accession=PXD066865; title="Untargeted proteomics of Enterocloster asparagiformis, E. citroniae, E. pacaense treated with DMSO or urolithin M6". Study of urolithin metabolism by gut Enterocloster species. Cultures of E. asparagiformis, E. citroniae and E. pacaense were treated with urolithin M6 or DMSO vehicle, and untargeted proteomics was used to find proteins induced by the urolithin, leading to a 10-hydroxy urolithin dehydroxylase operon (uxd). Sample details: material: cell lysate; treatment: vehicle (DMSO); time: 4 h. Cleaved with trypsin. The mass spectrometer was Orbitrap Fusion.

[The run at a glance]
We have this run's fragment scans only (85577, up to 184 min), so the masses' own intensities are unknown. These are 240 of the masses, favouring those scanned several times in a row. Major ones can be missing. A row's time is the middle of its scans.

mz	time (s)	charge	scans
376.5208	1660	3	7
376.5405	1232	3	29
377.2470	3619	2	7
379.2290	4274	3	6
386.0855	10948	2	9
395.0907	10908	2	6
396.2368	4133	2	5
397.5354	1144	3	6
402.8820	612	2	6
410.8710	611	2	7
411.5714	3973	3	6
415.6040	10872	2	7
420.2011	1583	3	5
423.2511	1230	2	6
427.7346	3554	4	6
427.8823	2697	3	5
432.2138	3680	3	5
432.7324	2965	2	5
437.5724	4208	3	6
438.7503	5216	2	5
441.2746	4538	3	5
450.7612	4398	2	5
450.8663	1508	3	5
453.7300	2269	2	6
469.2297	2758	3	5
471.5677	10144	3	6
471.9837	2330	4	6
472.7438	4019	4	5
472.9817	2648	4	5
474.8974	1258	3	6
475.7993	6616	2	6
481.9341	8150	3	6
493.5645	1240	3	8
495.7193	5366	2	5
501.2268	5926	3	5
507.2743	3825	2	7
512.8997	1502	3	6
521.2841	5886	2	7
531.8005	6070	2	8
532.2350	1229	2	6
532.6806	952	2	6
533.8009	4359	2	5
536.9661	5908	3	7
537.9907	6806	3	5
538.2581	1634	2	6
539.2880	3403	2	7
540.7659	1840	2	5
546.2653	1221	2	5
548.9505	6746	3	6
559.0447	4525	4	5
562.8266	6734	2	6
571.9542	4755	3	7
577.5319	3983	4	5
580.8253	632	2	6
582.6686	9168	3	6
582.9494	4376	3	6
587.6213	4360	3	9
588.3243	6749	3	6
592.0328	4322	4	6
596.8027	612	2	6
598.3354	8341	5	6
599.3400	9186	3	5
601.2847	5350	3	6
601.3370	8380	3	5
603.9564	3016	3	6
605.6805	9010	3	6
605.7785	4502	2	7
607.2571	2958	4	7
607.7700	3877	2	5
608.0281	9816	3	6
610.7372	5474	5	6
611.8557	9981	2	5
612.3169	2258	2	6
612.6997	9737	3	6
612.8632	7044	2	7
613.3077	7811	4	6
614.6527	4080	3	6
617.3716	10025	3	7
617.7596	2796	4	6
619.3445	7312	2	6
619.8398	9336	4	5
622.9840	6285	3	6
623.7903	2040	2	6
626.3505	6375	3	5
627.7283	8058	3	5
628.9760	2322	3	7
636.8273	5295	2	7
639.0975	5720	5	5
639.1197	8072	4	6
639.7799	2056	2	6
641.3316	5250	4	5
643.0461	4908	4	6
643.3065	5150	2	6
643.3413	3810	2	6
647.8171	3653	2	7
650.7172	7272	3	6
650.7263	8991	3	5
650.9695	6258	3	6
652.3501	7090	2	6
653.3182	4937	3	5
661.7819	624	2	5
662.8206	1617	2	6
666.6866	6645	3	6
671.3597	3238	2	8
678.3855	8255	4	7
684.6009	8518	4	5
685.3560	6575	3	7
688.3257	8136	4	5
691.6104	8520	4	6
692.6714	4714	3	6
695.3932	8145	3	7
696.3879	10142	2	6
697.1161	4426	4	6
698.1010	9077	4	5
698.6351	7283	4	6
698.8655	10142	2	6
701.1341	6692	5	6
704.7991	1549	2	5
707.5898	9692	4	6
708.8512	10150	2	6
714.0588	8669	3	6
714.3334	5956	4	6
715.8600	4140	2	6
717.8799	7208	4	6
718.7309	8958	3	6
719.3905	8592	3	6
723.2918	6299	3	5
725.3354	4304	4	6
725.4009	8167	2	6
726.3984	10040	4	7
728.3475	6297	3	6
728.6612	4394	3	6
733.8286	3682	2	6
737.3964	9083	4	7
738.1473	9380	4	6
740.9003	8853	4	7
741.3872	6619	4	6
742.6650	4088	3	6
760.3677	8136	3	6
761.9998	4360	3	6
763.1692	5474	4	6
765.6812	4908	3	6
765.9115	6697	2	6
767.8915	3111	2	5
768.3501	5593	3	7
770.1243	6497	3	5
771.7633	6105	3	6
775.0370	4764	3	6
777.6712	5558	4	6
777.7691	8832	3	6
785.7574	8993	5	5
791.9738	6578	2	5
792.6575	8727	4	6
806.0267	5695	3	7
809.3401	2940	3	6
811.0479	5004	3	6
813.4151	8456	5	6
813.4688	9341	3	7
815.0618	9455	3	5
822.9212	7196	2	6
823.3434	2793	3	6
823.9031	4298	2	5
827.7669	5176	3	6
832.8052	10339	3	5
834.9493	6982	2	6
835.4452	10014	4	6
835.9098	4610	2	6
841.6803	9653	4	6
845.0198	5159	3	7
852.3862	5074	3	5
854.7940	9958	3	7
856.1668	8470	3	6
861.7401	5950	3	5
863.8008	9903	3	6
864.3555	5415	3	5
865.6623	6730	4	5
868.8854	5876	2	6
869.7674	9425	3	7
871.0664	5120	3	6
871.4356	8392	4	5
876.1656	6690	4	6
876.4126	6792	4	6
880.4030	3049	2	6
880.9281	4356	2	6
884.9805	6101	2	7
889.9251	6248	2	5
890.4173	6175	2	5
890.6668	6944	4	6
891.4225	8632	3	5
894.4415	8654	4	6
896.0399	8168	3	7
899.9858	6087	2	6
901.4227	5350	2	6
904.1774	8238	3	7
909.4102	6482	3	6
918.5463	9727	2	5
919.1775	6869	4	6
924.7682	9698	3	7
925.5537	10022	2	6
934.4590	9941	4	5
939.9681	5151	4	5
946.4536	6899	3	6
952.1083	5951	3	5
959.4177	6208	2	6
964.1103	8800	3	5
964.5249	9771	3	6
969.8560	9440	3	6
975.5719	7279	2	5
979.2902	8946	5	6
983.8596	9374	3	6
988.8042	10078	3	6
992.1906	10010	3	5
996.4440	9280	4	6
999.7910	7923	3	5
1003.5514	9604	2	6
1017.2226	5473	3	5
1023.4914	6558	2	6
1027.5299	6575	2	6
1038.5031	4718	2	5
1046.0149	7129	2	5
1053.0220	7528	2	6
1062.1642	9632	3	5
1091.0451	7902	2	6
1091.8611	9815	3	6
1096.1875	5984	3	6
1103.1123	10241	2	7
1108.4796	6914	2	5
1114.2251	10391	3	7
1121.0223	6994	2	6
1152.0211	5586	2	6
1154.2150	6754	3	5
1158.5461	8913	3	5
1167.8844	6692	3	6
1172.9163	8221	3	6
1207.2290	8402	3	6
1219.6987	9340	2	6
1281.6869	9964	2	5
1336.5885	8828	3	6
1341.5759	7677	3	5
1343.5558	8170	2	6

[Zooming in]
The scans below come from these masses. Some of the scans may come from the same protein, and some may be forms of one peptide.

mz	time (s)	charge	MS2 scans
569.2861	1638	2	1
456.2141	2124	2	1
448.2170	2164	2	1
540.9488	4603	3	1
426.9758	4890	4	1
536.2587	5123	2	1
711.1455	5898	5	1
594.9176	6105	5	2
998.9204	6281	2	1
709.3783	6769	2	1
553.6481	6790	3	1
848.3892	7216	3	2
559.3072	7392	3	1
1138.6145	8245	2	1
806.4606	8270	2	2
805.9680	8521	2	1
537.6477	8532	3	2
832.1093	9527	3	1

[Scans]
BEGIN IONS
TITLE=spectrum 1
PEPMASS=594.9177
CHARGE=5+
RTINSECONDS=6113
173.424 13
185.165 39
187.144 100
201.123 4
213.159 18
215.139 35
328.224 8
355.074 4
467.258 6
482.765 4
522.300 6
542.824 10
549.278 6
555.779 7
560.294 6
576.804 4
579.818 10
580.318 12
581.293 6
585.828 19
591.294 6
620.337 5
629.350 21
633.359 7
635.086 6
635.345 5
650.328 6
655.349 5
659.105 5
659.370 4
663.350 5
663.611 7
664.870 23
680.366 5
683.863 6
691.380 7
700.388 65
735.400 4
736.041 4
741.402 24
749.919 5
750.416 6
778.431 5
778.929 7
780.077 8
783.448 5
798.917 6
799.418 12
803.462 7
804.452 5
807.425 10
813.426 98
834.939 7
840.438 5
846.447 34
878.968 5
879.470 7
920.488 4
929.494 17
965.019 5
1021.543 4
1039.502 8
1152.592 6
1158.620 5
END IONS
Fragment ions: none
Matches: unassigned

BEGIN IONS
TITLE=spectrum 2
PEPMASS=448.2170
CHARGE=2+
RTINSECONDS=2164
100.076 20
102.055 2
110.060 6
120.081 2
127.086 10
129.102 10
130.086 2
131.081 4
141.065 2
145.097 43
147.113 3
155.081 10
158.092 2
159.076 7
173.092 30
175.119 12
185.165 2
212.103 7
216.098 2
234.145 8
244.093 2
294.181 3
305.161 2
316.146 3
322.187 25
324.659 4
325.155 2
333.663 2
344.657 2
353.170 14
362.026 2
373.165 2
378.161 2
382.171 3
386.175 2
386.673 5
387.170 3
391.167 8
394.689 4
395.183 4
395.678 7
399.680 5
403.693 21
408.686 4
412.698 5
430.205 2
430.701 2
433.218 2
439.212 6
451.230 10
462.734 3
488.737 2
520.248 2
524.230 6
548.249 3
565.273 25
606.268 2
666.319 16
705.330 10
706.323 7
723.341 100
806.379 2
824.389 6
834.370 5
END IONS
Fragment ions:
y1 +R 175.12
y2 +F 322.19
y3 +E 451.23
y4 +N 565.27
y5 +T 666.32
y5++ 333.66
y6 +G 723.34
y7 +T 824.39
y7++ 412.70
b2 +AT 173.09
y1-NH3 158.09
y2-NH3 305.16
y3-H2O 433.22
y4-NH3 548.25
y5-H2O++ 324.66
y6-H2O 705.33
y6-H2O++ 353.17
y7-H2O 806.38
y7-H2O++ 403.69
b2-H2O 155.08
b3-H2O 212.10
a2 145.10
precursor-H2O++ 439.21
internal TG-CO 131.08
internal TG-H2O 141.07
internal TG 159.08
internal TN 216.10
internal NE 244.09
imm E 102.06
imm F 120.08
Matches:
  ATGTNEFR (99%)

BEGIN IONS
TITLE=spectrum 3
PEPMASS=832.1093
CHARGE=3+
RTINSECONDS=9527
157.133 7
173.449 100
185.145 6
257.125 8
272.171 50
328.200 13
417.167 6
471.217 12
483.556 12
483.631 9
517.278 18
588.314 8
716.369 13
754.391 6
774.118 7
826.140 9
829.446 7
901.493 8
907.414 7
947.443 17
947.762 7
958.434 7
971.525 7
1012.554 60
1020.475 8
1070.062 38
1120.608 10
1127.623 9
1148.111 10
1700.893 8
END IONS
Fragment ions:
y4 517.28
y5 +A 588.31
y6 +Q 716.37
y7 +I 829.45
y9 +AA 971.53
y18++ 1012.55
y19++ +D 1070.06
y21++ +GV 1148.11
b4 257.13
b6 +VD 471.22
Matches:
  AGAGVDPALIREMLEAAIQAPSWK (90%)

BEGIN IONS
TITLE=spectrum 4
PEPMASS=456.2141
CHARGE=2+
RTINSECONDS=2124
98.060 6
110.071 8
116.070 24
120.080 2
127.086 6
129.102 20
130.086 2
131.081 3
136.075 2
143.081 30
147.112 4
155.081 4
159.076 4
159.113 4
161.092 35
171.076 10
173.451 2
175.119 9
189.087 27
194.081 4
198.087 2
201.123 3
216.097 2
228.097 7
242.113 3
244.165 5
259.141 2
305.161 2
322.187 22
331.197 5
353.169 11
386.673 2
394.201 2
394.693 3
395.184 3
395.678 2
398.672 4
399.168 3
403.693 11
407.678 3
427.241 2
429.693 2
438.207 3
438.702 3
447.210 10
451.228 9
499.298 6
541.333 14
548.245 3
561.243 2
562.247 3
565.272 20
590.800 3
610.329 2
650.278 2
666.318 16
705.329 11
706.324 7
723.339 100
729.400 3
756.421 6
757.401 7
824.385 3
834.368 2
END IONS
Fragment ions:
y1 +R 175.12
y2 +F 322.19
y3 +E 451.23
y4 +N 565.27
y5 +T 666.32
y6 +G 723.34
y7 +T 824.39
b2 +ST 189.09
y2-NH3 305.16
y4-NH3 548.25
y6-H2O 705.33
y6-H2O++ 353.17
y7-H2O++ 403.69
b2-H2O 171.08
b3-H2O 228.10
a2 161.09
precursor-H2O++ 447.21
internal TG-CO 131.08
internal TG 159.08
internal TN-H2O 198.09
internal TN 216.10
imm F 120.08
Matches:
  STGTNEFR (99%)

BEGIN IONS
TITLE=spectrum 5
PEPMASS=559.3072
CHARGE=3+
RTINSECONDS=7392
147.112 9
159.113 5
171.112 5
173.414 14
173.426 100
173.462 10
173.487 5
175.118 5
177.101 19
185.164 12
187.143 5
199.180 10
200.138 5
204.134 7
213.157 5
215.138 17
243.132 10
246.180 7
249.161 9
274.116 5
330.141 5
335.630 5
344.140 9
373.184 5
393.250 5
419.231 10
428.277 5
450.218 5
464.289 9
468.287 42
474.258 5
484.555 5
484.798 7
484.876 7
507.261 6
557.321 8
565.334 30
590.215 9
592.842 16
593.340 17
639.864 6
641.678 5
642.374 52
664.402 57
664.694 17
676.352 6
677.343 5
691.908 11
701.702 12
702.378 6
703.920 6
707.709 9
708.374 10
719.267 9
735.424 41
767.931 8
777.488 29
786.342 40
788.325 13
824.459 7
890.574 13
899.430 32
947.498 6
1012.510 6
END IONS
Fragment ions:
y1 +K 147.11
y2 +V 246.18
y3 +F 393.25
y4 +A 464.29
y5 +T 565.33
y6 +V 664.40
y7 +I 777.49
y8 +L 890.57
b5 590.22
b6++ +P 344.14
b7 +V 786.34
b8 +L 899.43
b8++ 450.22
b9 +I 1012.51
b6-NH3++ 335.63
internal VTAF 419.23
Matches:
  NC[+58.0055]KDAPVLIVTAFVK (90%)

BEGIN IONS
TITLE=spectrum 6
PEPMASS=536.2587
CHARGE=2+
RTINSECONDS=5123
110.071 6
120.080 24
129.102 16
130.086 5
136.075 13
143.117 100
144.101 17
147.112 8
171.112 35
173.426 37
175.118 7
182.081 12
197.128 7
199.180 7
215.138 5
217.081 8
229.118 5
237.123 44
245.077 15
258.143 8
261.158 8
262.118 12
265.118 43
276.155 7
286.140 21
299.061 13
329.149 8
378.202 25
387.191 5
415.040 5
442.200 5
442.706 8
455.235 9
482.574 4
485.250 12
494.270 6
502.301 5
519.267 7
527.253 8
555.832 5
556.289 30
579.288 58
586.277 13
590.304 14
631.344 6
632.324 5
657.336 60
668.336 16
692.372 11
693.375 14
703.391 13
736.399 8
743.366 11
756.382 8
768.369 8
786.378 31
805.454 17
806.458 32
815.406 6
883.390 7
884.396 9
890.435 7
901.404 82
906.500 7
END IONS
Fragment ions:
y1 +Y 182.08
y2 +F 329.15
y3 +R 485.25
y4 +A 556.29
y5 +T 657.34
y6 +E 786.38
y7 +D 901.40
b2 +GL 171.11
b3 +D 286.14
b7 743.37
b8 +F 890.44
y6-H2O 768.37
y7-H2O 883.39
y7-H2O++ 442.20
a2 143.12
a3 258.14
precursor-H2O++ 527.25
internal DE-CO 217.08
internal LD 229.12
internal DE 245.08
imm F 120.08
imm Y 136.08
Matches:
  GLDETARFY (99%)
Looks chimeric with: TYLIPYGSR, charge 2, m/z 535.29; its peaks: y1 175.12, b2 265.12, b3 378.20, y5 579.29, y6 692.37, y7 805.45

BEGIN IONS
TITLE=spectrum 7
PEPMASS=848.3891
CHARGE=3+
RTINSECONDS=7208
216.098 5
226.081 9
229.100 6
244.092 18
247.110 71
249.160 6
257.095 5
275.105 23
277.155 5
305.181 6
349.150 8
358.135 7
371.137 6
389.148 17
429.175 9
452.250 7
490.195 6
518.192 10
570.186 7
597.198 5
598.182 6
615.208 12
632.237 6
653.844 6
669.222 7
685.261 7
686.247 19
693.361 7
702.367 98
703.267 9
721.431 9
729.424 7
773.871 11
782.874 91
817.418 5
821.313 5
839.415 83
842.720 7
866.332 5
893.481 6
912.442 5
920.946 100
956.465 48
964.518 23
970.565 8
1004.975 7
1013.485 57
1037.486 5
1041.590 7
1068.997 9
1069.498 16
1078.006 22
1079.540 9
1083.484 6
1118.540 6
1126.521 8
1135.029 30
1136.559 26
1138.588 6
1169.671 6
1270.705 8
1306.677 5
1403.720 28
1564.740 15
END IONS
Fragment ions:
y3 +GTK 305.18
y4 +F 452.25
y6 +RI 721.43
y8 +GD 893.48
y9 +A 964.52
y10 +D 1079.54
y11 +G 1136.56
y13 +GL 1306.68
y13++ 653.84
y14 +P 1403.72
y14++ 702.37
y15 +C[+58.0055] 1564.74
y15++ 782.87
y16++ +I 839.42
y17++ +Y 920.95
y18++ +A 956.47
y19++ +N 1013.49
y20++ +E 1078.01
y21++ +N 1135.03
b2 +C[+58.0055]L 275.11
b3 +N 389.15
b4 +E 518.19
b5 +N 632.24
b6 +A 703.27
b7 +Y 866.33
y14-H2O++ 693.36
y15-H2O++ 773.87
y19-NH3++ 1004.98
y20-H2O++ 1069.00
y20-NH3++ 1069.50
y21-NH3++ 1126.52
b2-H2O 257.10
b3-H2O 371.14
b5-NH3 615.21
b6-H2O 685.26
b6-NH3 686.25
a2 247.11
a4 490.20
precursor-NH3+++ 842.72
internal NE-CO 216.10
internal NE-H2O 226.08
internal NE 244.09
internal YI-CO 249.16
internal YI 277.16
internal NAY 349.15
internal NEN 358.14
internal NENA 429.18
Matches:
  C[+58.0055]LNENAYIC[+58.0055]PGLGDAGDRIFGTK (90%)

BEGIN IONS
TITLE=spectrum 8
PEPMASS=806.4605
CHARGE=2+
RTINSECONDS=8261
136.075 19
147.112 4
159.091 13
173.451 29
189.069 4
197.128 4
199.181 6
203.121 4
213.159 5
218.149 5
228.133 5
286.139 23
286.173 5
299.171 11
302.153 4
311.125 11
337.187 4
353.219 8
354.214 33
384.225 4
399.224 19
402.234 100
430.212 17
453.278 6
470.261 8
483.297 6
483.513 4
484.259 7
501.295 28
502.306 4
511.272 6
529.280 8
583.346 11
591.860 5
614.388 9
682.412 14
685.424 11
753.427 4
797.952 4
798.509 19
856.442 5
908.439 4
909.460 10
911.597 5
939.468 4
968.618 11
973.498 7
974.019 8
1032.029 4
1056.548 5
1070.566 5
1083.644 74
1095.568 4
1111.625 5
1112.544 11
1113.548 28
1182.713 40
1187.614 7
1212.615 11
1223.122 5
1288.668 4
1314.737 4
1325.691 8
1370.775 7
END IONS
Fragment ions:
y1 +K 147.11
y2 +A 218.15
y4 +PS 402.23
y5 +V 501.30
y6 +L 614.39
y7 +A 685.42
y8 +L 798.51
y9 +I 911.60
y10 +G 968.62
y11 +N[+0.9840] 1083.64
y12 +V 1182.71
y12++ 591.86
y14 +GM 1370.78
b4 299.17
b5 +M 430.21
b6 +V 529.28
b12 1111.63
y4-H2O 384.23
y5-H2O 483.30
y12-NH3++ 583.35
b6-H2O 511.27
precursor-NH3++ 797.95
internal GM 189.07
internal VP 197.13
internal LV 213.16
internal GLG 228.13
internal N[+0.9840]GI 286.14
internal LGM 302.15
internal N[+0.9840]GIL 399.22
Matches:
  AGLGMVN[+0.9840]GILALVPSAK (99%)

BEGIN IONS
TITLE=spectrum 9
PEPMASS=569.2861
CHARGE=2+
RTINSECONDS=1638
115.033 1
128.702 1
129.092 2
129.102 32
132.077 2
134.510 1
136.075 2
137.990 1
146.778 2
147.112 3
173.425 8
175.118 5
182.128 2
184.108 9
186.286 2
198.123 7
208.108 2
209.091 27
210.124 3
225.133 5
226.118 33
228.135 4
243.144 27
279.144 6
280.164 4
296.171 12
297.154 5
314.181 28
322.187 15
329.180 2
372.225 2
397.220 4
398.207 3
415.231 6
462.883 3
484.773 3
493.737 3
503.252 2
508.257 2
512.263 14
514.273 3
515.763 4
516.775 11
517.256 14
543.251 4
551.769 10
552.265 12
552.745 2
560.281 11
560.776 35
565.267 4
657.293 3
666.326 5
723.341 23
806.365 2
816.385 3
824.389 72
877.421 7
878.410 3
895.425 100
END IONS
Relative to scan 2, the neutral mass is about 242.14 Da heavier. The peaks in common include scan 2's y1, y2, y4, y5, y6 and y7. Moved by the same mass: that scan's b2 to 415.23 (b4 here).
Fragment ions:
y1 +R 175.12
y2 +F 322.19
y4 +NE 565.27
y5 +T 666.33
y6 +G 723.34
y7 +T 824.39
y8 +A 895.43
y9++ +K 512.26
b2 +NK 243.14
b3 +A 314.18
b4 +T 415.23
b8 816.39
y8-H2O 877.42
b2-H2O 225.13
b2-NH3 226.12
b3-H2O 296.17
b3-NH3 297.15
b4-H2O 397.22
b4-NH3 398.21
precursor-H2O++ 560.28
precursor-NH3++ 560.78
Matches:
  NKATGTNEFR (99%)

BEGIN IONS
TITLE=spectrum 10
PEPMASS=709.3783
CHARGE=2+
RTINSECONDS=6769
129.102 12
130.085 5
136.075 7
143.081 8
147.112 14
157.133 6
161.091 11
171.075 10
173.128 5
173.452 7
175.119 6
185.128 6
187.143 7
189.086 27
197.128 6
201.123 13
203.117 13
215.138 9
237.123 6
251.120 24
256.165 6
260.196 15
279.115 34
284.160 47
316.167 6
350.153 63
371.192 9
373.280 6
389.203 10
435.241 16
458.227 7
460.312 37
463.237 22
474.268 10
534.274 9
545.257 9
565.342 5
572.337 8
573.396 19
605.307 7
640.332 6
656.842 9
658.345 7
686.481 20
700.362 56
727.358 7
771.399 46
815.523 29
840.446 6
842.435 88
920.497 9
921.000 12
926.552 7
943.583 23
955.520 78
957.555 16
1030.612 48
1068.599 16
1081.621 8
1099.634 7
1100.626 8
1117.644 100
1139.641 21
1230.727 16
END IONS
Fragment ions:
y1 +R 175.12
y4 +GLE 474.27
y6 +PE 700.36
y7 +A 771.40
y8 +A 842.44
y9 +I 955.52
y10 +I 1068.60
y11 +A 1139.64
b2 +FM 279.12
b3 +A 350.15
b4 +I 463.24
a2 251.12
a4 435.24
internal IAA 256.17
internal MAI 316.17
Matches:
  FMAIIAAPEGLER (99%)
Looks chimeric with: STISSQEIISIIK, charge 2, m/z 709.91; its peaks: y1 147.11, b2 189.09, y2 260.20, y3 373.28, b4 389.20, y4 460.31, y5 573.40, y6 686.48, y7 815.52, y8 943.58, y9 1030.61, y10 1117.64, y11 1230.73

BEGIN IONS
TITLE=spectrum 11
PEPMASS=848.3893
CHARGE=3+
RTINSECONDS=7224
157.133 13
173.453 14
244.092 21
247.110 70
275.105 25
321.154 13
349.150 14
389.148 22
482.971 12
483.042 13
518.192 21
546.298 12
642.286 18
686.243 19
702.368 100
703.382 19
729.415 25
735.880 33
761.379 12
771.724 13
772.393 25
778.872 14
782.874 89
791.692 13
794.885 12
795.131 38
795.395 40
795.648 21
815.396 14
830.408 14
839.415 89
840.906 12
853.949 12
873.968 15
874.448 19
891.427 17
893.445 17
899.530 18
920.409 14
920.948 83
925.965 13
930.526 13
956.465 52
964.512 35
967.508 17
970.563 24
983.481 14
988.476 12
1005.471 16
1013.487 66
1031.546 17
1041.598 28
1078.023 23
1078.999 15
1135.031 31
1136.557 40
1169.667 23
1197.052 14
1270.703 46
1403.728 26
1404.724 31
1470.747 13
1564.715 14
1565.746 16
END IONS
The same precursor as scan 7 and at about the same time. Shared peaks include that scan's y14, y14++, y15++, y16++, y17++, y18++, y19++ and y21++.
Fragment ions:
y9 964.51
y11 +GD 1136.56
y14 +PGL 1403.73
y14++ 702.37
y15++ +C[+58.0055] 782.87
y16++ +I 839.42
y17++ +Y 920.95
y18++ +A 956.47
y19++ +N 1013.49
y21++ +NE 1135.03
b2 +C[+58.0055]L 275.11
b3 +N 389.15
b4 +E 518.19
y16-H2O++ 830.41
b6-NH3 686.24
a2 247.11
internal NE 244.09
internal NAY 349.15
y14 isotope 1404.72
Matches:
  C[+58.0055]LNENAYIC[+58.0055]PGLGDAGDRIFGTK (90%)
Looks chimeric with: AIAAVTGAAAAVGAEAILR, charge 2, m/z 848.49; its peaks: y9 899.53, y10 970.56, y11 1041.60, y13 1169.67, y14 1270.70

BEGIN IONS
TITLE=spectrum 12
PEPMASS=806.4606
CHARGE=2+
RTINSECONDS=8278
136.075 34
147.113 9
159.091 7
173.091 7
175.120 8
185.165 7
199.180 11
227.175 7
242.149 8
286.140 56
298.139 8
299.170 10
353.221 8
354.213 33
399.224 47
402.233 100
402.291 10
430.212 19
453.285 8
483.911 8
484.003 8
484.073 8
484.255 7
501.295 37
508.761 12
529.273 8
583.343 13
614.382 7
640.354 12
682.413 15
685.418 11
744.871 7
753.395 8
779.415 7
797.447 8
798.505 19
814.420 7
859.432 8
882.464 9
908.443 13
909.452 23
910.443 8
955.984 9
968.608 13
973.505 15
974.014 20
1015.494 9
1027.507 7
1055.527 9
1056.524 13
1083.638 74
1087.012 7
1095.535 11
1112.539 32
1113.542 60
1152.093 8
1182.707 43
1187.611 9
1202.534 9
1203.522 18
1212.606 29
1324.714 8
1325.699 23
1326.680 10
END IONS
Same precursor as scan 8 and at about the same time. Recurring here: that scan's y4, y5, y6, y7, y8, y10, y11 and y12.
Fragment ions:
y1 +K 147.11
y4 +PSA 402.23
y5 +V 501.30
y6 +L 614.38
y7 +A 685.42
y8 +L 798.51
y10 +GI 968.61
y11 +N[+0.9840] 1083.64
y12 +V 1182.71
b3 +AGL 242.15
b4 +G 299.17
b5 +M 430.21
b6 +V 529.27
b9 +N[+0.9840]GI 814.42
y12-NH3++ 583.34
precursor-H2O++ 797.45
internal N[+0.9840]GI 286.14
internal N[+0.9840]GIL 399.22
Matches:
  AGLGMVN[+0.9840]GILALVPSAK (99%)

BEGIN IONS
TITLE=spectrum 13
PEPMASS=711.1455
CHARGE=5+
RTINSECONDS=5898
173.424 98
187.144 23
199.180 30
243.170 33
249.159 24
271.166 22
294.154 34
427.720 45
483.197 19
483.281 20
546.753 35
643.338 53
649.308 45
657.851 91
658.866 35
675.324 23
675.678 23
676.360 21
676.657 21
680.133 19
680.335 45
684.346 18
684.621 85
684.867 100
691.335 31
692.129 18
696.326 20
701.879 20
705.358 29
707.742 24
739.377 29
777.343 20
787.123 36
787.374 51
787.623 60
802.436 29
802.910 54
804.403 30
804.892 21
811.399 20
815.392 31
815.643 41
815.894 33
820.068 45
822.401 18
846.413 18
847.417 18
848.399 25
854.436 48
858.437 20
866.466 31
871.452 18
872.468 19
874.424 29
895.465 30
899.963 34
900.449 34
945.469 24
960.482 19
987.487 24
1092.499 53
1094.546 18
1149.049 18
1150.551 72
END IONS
Fragment ions:
y5 643.34
y7 +PN 854.44
y7++ 427.72
y15+++ 649.31
b3 +VGH 294.15
b13++ 739.38
precursor-NH3^5 707.74
Matches:
  VGHIGLYRDEVTHEPHEYYC[+58.0055]KLPNPIEER (60%)

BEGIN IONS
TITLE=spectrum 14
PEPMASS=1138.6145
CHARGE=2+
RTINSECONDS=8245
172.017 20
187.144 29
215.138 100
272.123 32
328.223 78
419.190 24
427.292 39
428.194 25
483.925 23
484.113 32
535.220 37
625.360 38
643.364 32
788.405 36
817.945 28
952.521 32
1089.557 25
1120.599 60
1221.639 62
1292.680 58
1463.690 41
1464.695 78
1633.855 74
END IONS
Fragment ions:
y12 1120.60
y13 +T 1221.64
y14 +A 1292.68
y17 +PML 1633.86
b2 +TI 215.14
b3 +I 328.22
b4 +V 427.29
b6 +TD 643.36
b6-H2O 625.36
a2 187.14
Matches:
  TIIVTDPMLATGGSGVAAVDFIK (90%)

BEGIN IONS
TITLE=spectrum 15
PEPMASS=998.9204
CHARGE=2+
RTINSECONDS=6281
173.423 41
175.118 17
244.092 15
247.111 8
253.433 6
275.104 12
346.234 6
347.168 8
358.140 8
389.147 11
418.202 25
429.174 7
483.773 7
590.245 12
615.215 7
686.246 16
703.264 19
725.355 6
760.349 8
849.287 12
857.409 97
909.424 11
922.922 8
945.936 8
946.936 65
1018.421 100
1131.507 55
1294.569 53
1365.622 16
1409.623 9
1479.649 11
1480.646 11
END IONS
Compared with scan 7, the neutral mass is about 546.32 Da lighter. Shared peaks include that scan's b2, b3 and b6. Shifted by that mass: scan 7's y6 to 175.12 (y1 here), y8 to 347.17 (y3 here), y9 to 418.20 (y4 here), y11 to 590.25 (y6 here), y13 to 760.35 (y8 here).
Fragment ions:
y1 +R 175.12
y3 +GD 347.17
y4 +A 418.20
y6 +GD 590.25
y8 +GL 760.35
y9 +P 857.41
y10 +C[+58.0055] 1018.42
y11 +I 1131.51
y12 +Y 1294.57
y14 +NA 1479.65
b2 +C[+58.0055]L 275.10
b3 +N 389.15
b6 +ENA 703.26
b6-NH3 686.25
a2 247.11
internal NE 244.09
internal NENA 429.17
y14 isotope 1480.65
Matches:
  C[+58.0055]LNENAYIC[+58.0055]PGLGDAGDR (90%)

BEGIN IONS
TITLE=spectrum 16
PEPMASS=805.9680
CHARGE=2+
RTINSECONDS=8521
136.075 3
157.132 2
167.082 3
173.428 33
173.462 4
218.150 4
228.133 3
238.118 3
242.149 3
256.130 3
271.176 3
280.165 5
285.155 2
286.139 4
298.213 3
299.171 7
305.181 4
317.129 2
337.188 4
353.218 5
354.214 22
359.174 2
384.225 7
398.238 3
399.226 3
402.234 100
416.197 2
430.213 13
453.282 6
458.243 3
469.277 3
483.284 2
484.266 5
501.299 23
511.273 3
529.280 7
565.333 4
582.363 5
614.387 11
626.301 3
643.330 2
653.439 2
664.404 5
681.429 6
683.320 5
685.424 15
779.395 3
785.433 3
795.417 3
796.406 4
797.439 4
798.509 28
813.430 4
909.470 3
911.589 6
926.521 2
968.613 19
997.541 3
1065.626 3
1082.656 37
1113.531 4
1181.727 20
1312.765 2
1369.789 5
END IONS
Compared with scan 8, this peptide measures about 0.99 Da lighter. The peaks in common include that scan's y2, y4, y5, y6, y7, y8, y9 and y10. Moved by the same mass: that scan's y11 to 1082.66, y12 to 1181.73, y14 to 1369.79.
Fragment ions:
y2 +AK 218.15
y3 +S 305.18
y4 +P 402.23
y5 +V 501.30
y6 +L 614.39
y7 +A 685.42
y8 +L 798.51
y9 +I 911.59
y10 +G 968.61
y11 +N 1082.66
y12 +V 1181.73
y13 +M 1312.77
y14 +G 1369.79
b3 +AGL 242.15
b4 +G 299.17
b5 +M 430.21
b6 +V 529.28
b9 +NGI 813.43
b10 +L 926.52
b11 +A 997.54
y4-H2O 384.23
y11-NH3 1065.63
y12-H2O++ 582.36
b6-H2O 511.27
b7-NH3 626.30
b8-NH3 683.32
b9-H2O 795.42
b9-NH3 796.41
a4 271.18
a9 785.43
internal GLG 228.13
internal PSA-H2O 238.12
internal PSA 256.13
internal NGI 285.16
internal ILA 298.21
internal GLGM 359.17
internal NGIL 398.24
Matches:
  AGLGMVNGILALVPSAK (99%)

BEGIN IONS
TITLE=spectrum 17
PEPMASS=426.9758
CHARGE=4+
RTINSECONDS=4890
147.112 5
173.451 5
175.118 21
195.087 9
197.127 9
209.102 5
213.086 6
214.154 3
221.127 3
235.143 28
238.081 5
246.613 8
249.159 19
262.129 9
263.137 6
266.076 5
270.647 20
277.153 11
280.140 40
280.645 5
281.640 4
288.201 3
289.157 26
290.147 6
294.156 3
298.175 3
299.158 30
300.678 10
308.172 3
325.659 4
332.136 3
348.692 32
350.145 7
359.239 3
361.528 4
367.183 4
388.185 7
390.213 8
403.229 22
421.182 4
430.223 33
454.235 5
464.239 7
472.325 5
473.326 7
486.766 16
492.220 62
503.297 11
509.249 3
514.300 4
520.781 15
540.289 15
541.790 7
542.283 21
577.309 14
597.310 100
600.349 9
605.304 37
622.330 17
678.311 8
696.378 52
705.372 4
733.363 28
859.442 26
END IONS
Fragment ions:
y1 +R 175.12
y2 +D 290.15
y3 +L 403.23
y4 +H 540.29
y4++ 270.65
y5 +G 597.31
y5++ 299.16
y6 +V 696.38
y6++ 348.69
y7 +Y 859.44
y7++ 430.22
y8++ +I 486.77
b3 +AAH 280.14
b5 +PD 492.22
b5++ 246.61
b6 +I 605.30
b7 +Q 733.36
b7++ 367.18
y9-H2O++ 541.79
y9-NH3++ 542.28
b3-H2O 262.13
a6 577.31
internal GH 195.09
internal AH 209.10
internal PD 213.09
internal YV-CO 235.14
internal IY-CO 249.16
internal YV 263.14
internal IY 277.15
internal VGH 294.16
internal GHL 308.17
internal HPD 350.15
internal AHPD 421.18
Matches:
  AAHPDIQIYVGHLDR (99%)

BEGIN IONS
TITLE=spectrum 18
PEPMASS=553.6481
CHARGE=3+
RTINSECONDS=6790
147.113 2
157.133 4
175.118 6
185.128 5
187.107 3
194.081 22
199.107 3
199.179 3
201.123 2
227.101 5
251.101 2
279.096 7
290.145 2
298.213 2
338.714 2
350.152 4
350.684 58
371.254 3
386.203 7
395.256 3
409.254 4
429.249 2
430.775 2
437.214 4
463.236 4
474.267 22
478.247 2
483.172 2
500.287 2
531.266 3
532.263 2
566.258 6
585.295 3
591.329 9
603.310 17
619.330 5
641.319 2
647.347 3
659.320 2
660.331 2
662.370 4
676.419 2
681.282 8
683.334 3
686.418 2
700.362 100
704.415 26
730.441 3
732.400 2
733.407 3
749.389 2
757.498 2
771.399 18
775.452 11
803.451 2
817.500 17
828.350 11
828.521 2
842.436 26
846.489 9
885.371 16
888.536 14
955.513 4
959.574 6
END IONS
Relative to scan 10, this peptide measures about 241.18 Da heavier. The peaks in common include scan 10's y1, y4, y6, y7, y8 and y9. Shifted by that mass: that scan's b3 to 591.33 (b5 here), b4 to 704.42 (b6 here).
Fragment ions:
y1 +R 175.12
y4 +GLE 474.27
y5 +E 603.31
y6 +P 700.36
y6++ 350.68
y7 +A 771.40
y7++ 386.20
y8 +A 842.44
y9 +I 955.51
b5 591.33
b6 +I 704.42
b7 +I 817.50
b7++ 409.25
b8 +A 888.54
b9 +A 959.57
y5-H2O 585.30
y6-NH3 683.33
a6 676.42
internal AI-CO 157.13
internal AI 185.13
internal PE-CO 199.11
internal PE 227.10
internal AII 298.21
internal FMA 350.15
internal MAII 429.25
internal FMAI 463.24
internal KFMA 478.25
Matches:
  IKFMAIIAAPEGLER (99%)

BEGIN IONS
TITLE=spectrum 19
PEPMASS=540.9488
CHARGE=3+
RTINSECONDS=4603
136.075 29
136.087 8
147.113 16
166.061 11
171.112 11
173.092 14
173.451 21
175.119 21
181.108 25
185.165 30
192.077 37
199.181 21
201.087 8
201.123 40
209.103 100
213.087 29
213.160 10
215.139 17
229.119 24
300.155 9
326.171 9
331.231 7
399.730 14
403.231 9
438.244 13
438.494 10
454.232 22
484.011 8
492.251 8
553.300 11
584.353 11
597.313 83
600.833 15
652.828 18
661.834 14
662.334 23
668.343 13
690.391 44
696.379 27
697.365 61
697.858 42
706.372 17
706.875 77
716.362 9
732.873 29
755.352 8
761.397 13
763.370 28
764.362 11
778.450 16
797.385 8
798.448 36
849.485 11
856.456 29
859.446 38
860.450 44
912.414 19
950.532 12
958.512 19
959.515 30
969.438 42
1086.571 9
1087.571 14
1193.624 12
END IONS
Fragment ions:
y1 +R 175.12
y3 +LD 403.23
y5 +GH 597.31
y6 +V 696.38
y7 +Y 859.45
y8 +V 958.51
y9 +Q 1086.57
y12++ +PDI 706.37
b2 +AH 209.10
b6 662.33
b7 +V 761.40
y12-H2O++ 697.37
y12-NH3++ 697.86
a2 181.11
internal PDI 326.17
internal PDIQ 454.23
internal PDIQV 553.30
internal PDIQVY 716.36
imm Y 136.08
y12++ isotope 706.88
y7 isotope 860.45
y8 isotope 959.52
y9 isotope 1087.57
Matches:
  AHPDIQVYVGHLDR isolated at M+1 (99%)

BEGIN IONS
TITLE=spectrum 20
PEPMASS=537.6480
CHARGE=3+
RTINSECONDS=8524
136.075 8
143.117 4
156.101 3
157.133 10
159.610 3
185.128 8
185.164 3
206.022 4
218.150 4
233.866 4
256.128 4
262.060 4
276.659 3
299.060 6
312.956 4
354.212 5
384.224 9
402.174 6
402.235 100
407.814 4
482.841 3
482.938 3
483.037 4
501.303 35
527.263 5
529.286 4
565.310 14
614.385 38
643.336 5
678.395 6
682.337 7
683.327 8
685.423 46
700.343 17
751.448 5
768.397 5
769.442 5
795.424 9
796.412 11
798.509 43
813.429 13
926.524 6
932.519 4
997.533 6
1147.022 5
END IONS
Same neutral mass as scan 16, in a different charge state and at about the same time. Shared peaks include scan 16's b9, b10, y2, y4, y5, y6, y7 and y8.
Fragment ions:
y2 +AK 218.15
y4 +PS 402.24
y5 +V 501.30
y6 +L 614.39
y7 +A 685.42
y8 +L 798.51
b6 529.29
b8 +NG 700.34
b9 +I 813.43
b10 +L 926.52
y4-H2O 384.22
b8-H2O 682.34
b8-NH3 683.33
b9-H2O 795.42
b9-NH3 796.41
internal LA-CO 157.13
internal LA 185.13
internal PSA 256.13
Matches:
  AGLGMVNGILALVPSAK (99%)

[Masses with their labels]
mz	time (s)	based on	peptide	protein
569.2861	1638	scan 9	NKATGTNEFR	upp
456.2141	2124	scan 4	STGTNEFR	a variant or close relative of upp
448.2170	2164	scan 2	ATGTNEFR	upp
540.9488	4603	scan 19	AHPDIQVYVGHLDR isolated at M+1	upp
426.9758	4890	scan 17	AAHPDIQIYVGHLDR	a variant or close relative of upp
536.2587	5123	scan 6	GLDETARFY	Nitroreductase (A0A3E2VJE1)
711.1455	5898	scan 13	VGHIGLYRDEVTHEPHEYYC[+58.0055]KLPNPIEER (uncertain)	upp, if the peptide is right
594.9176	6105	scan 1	unknown	-
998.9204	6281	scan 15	C[+58.0055]LNENAYIC[+58.0055]PGLGDAGDR	upp
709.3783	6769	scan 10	FMAIIAAPEGLER	upp
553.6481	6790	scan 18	IKFMAIIAAPEGLER	upp
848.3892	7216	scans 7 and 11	C[+58.0055]LNENAYIC[+58.0055]PGLGDAGDRIFGTK	upp
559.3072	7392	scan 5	NC[+58.0055]KDAPVLIVTAFVK	Nitroreductase (A0A3E2VJE1)
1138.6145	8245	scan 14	TIIVTDPMLATGGSGVAAVDFIK	upp
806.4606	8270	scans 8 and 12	AGLGMVN[+0.9840]GILALVPSAK	upp
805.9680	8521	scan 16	AGLGMVNGILALVPSAK	upp
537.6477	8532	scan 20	AGLGMVNGILALVPSAK	upp
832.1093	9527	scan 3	AGAGVDPALIREMLEAAIQAPSWK	a variant or close relative of Nitroreductase (A0A3E2VJE1)

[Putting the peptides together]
- Scans 2, 4, 7, 8, 9, 10, 11, 12, 14, 15, 16, 17, 18, 19 and 20: 11 peptides of Uracil phosphoribosyltransferase (upp, A0ABV1DDN3, Enterocloster hominis) or of its close relatives. Scan 13 may belong here too.
- Scans 3, 5 and 6: 3 peptides of Nitroreductase (ABID13_005056, A0A3E2VJE1, Enterocloster citroniae) or of its close relatives.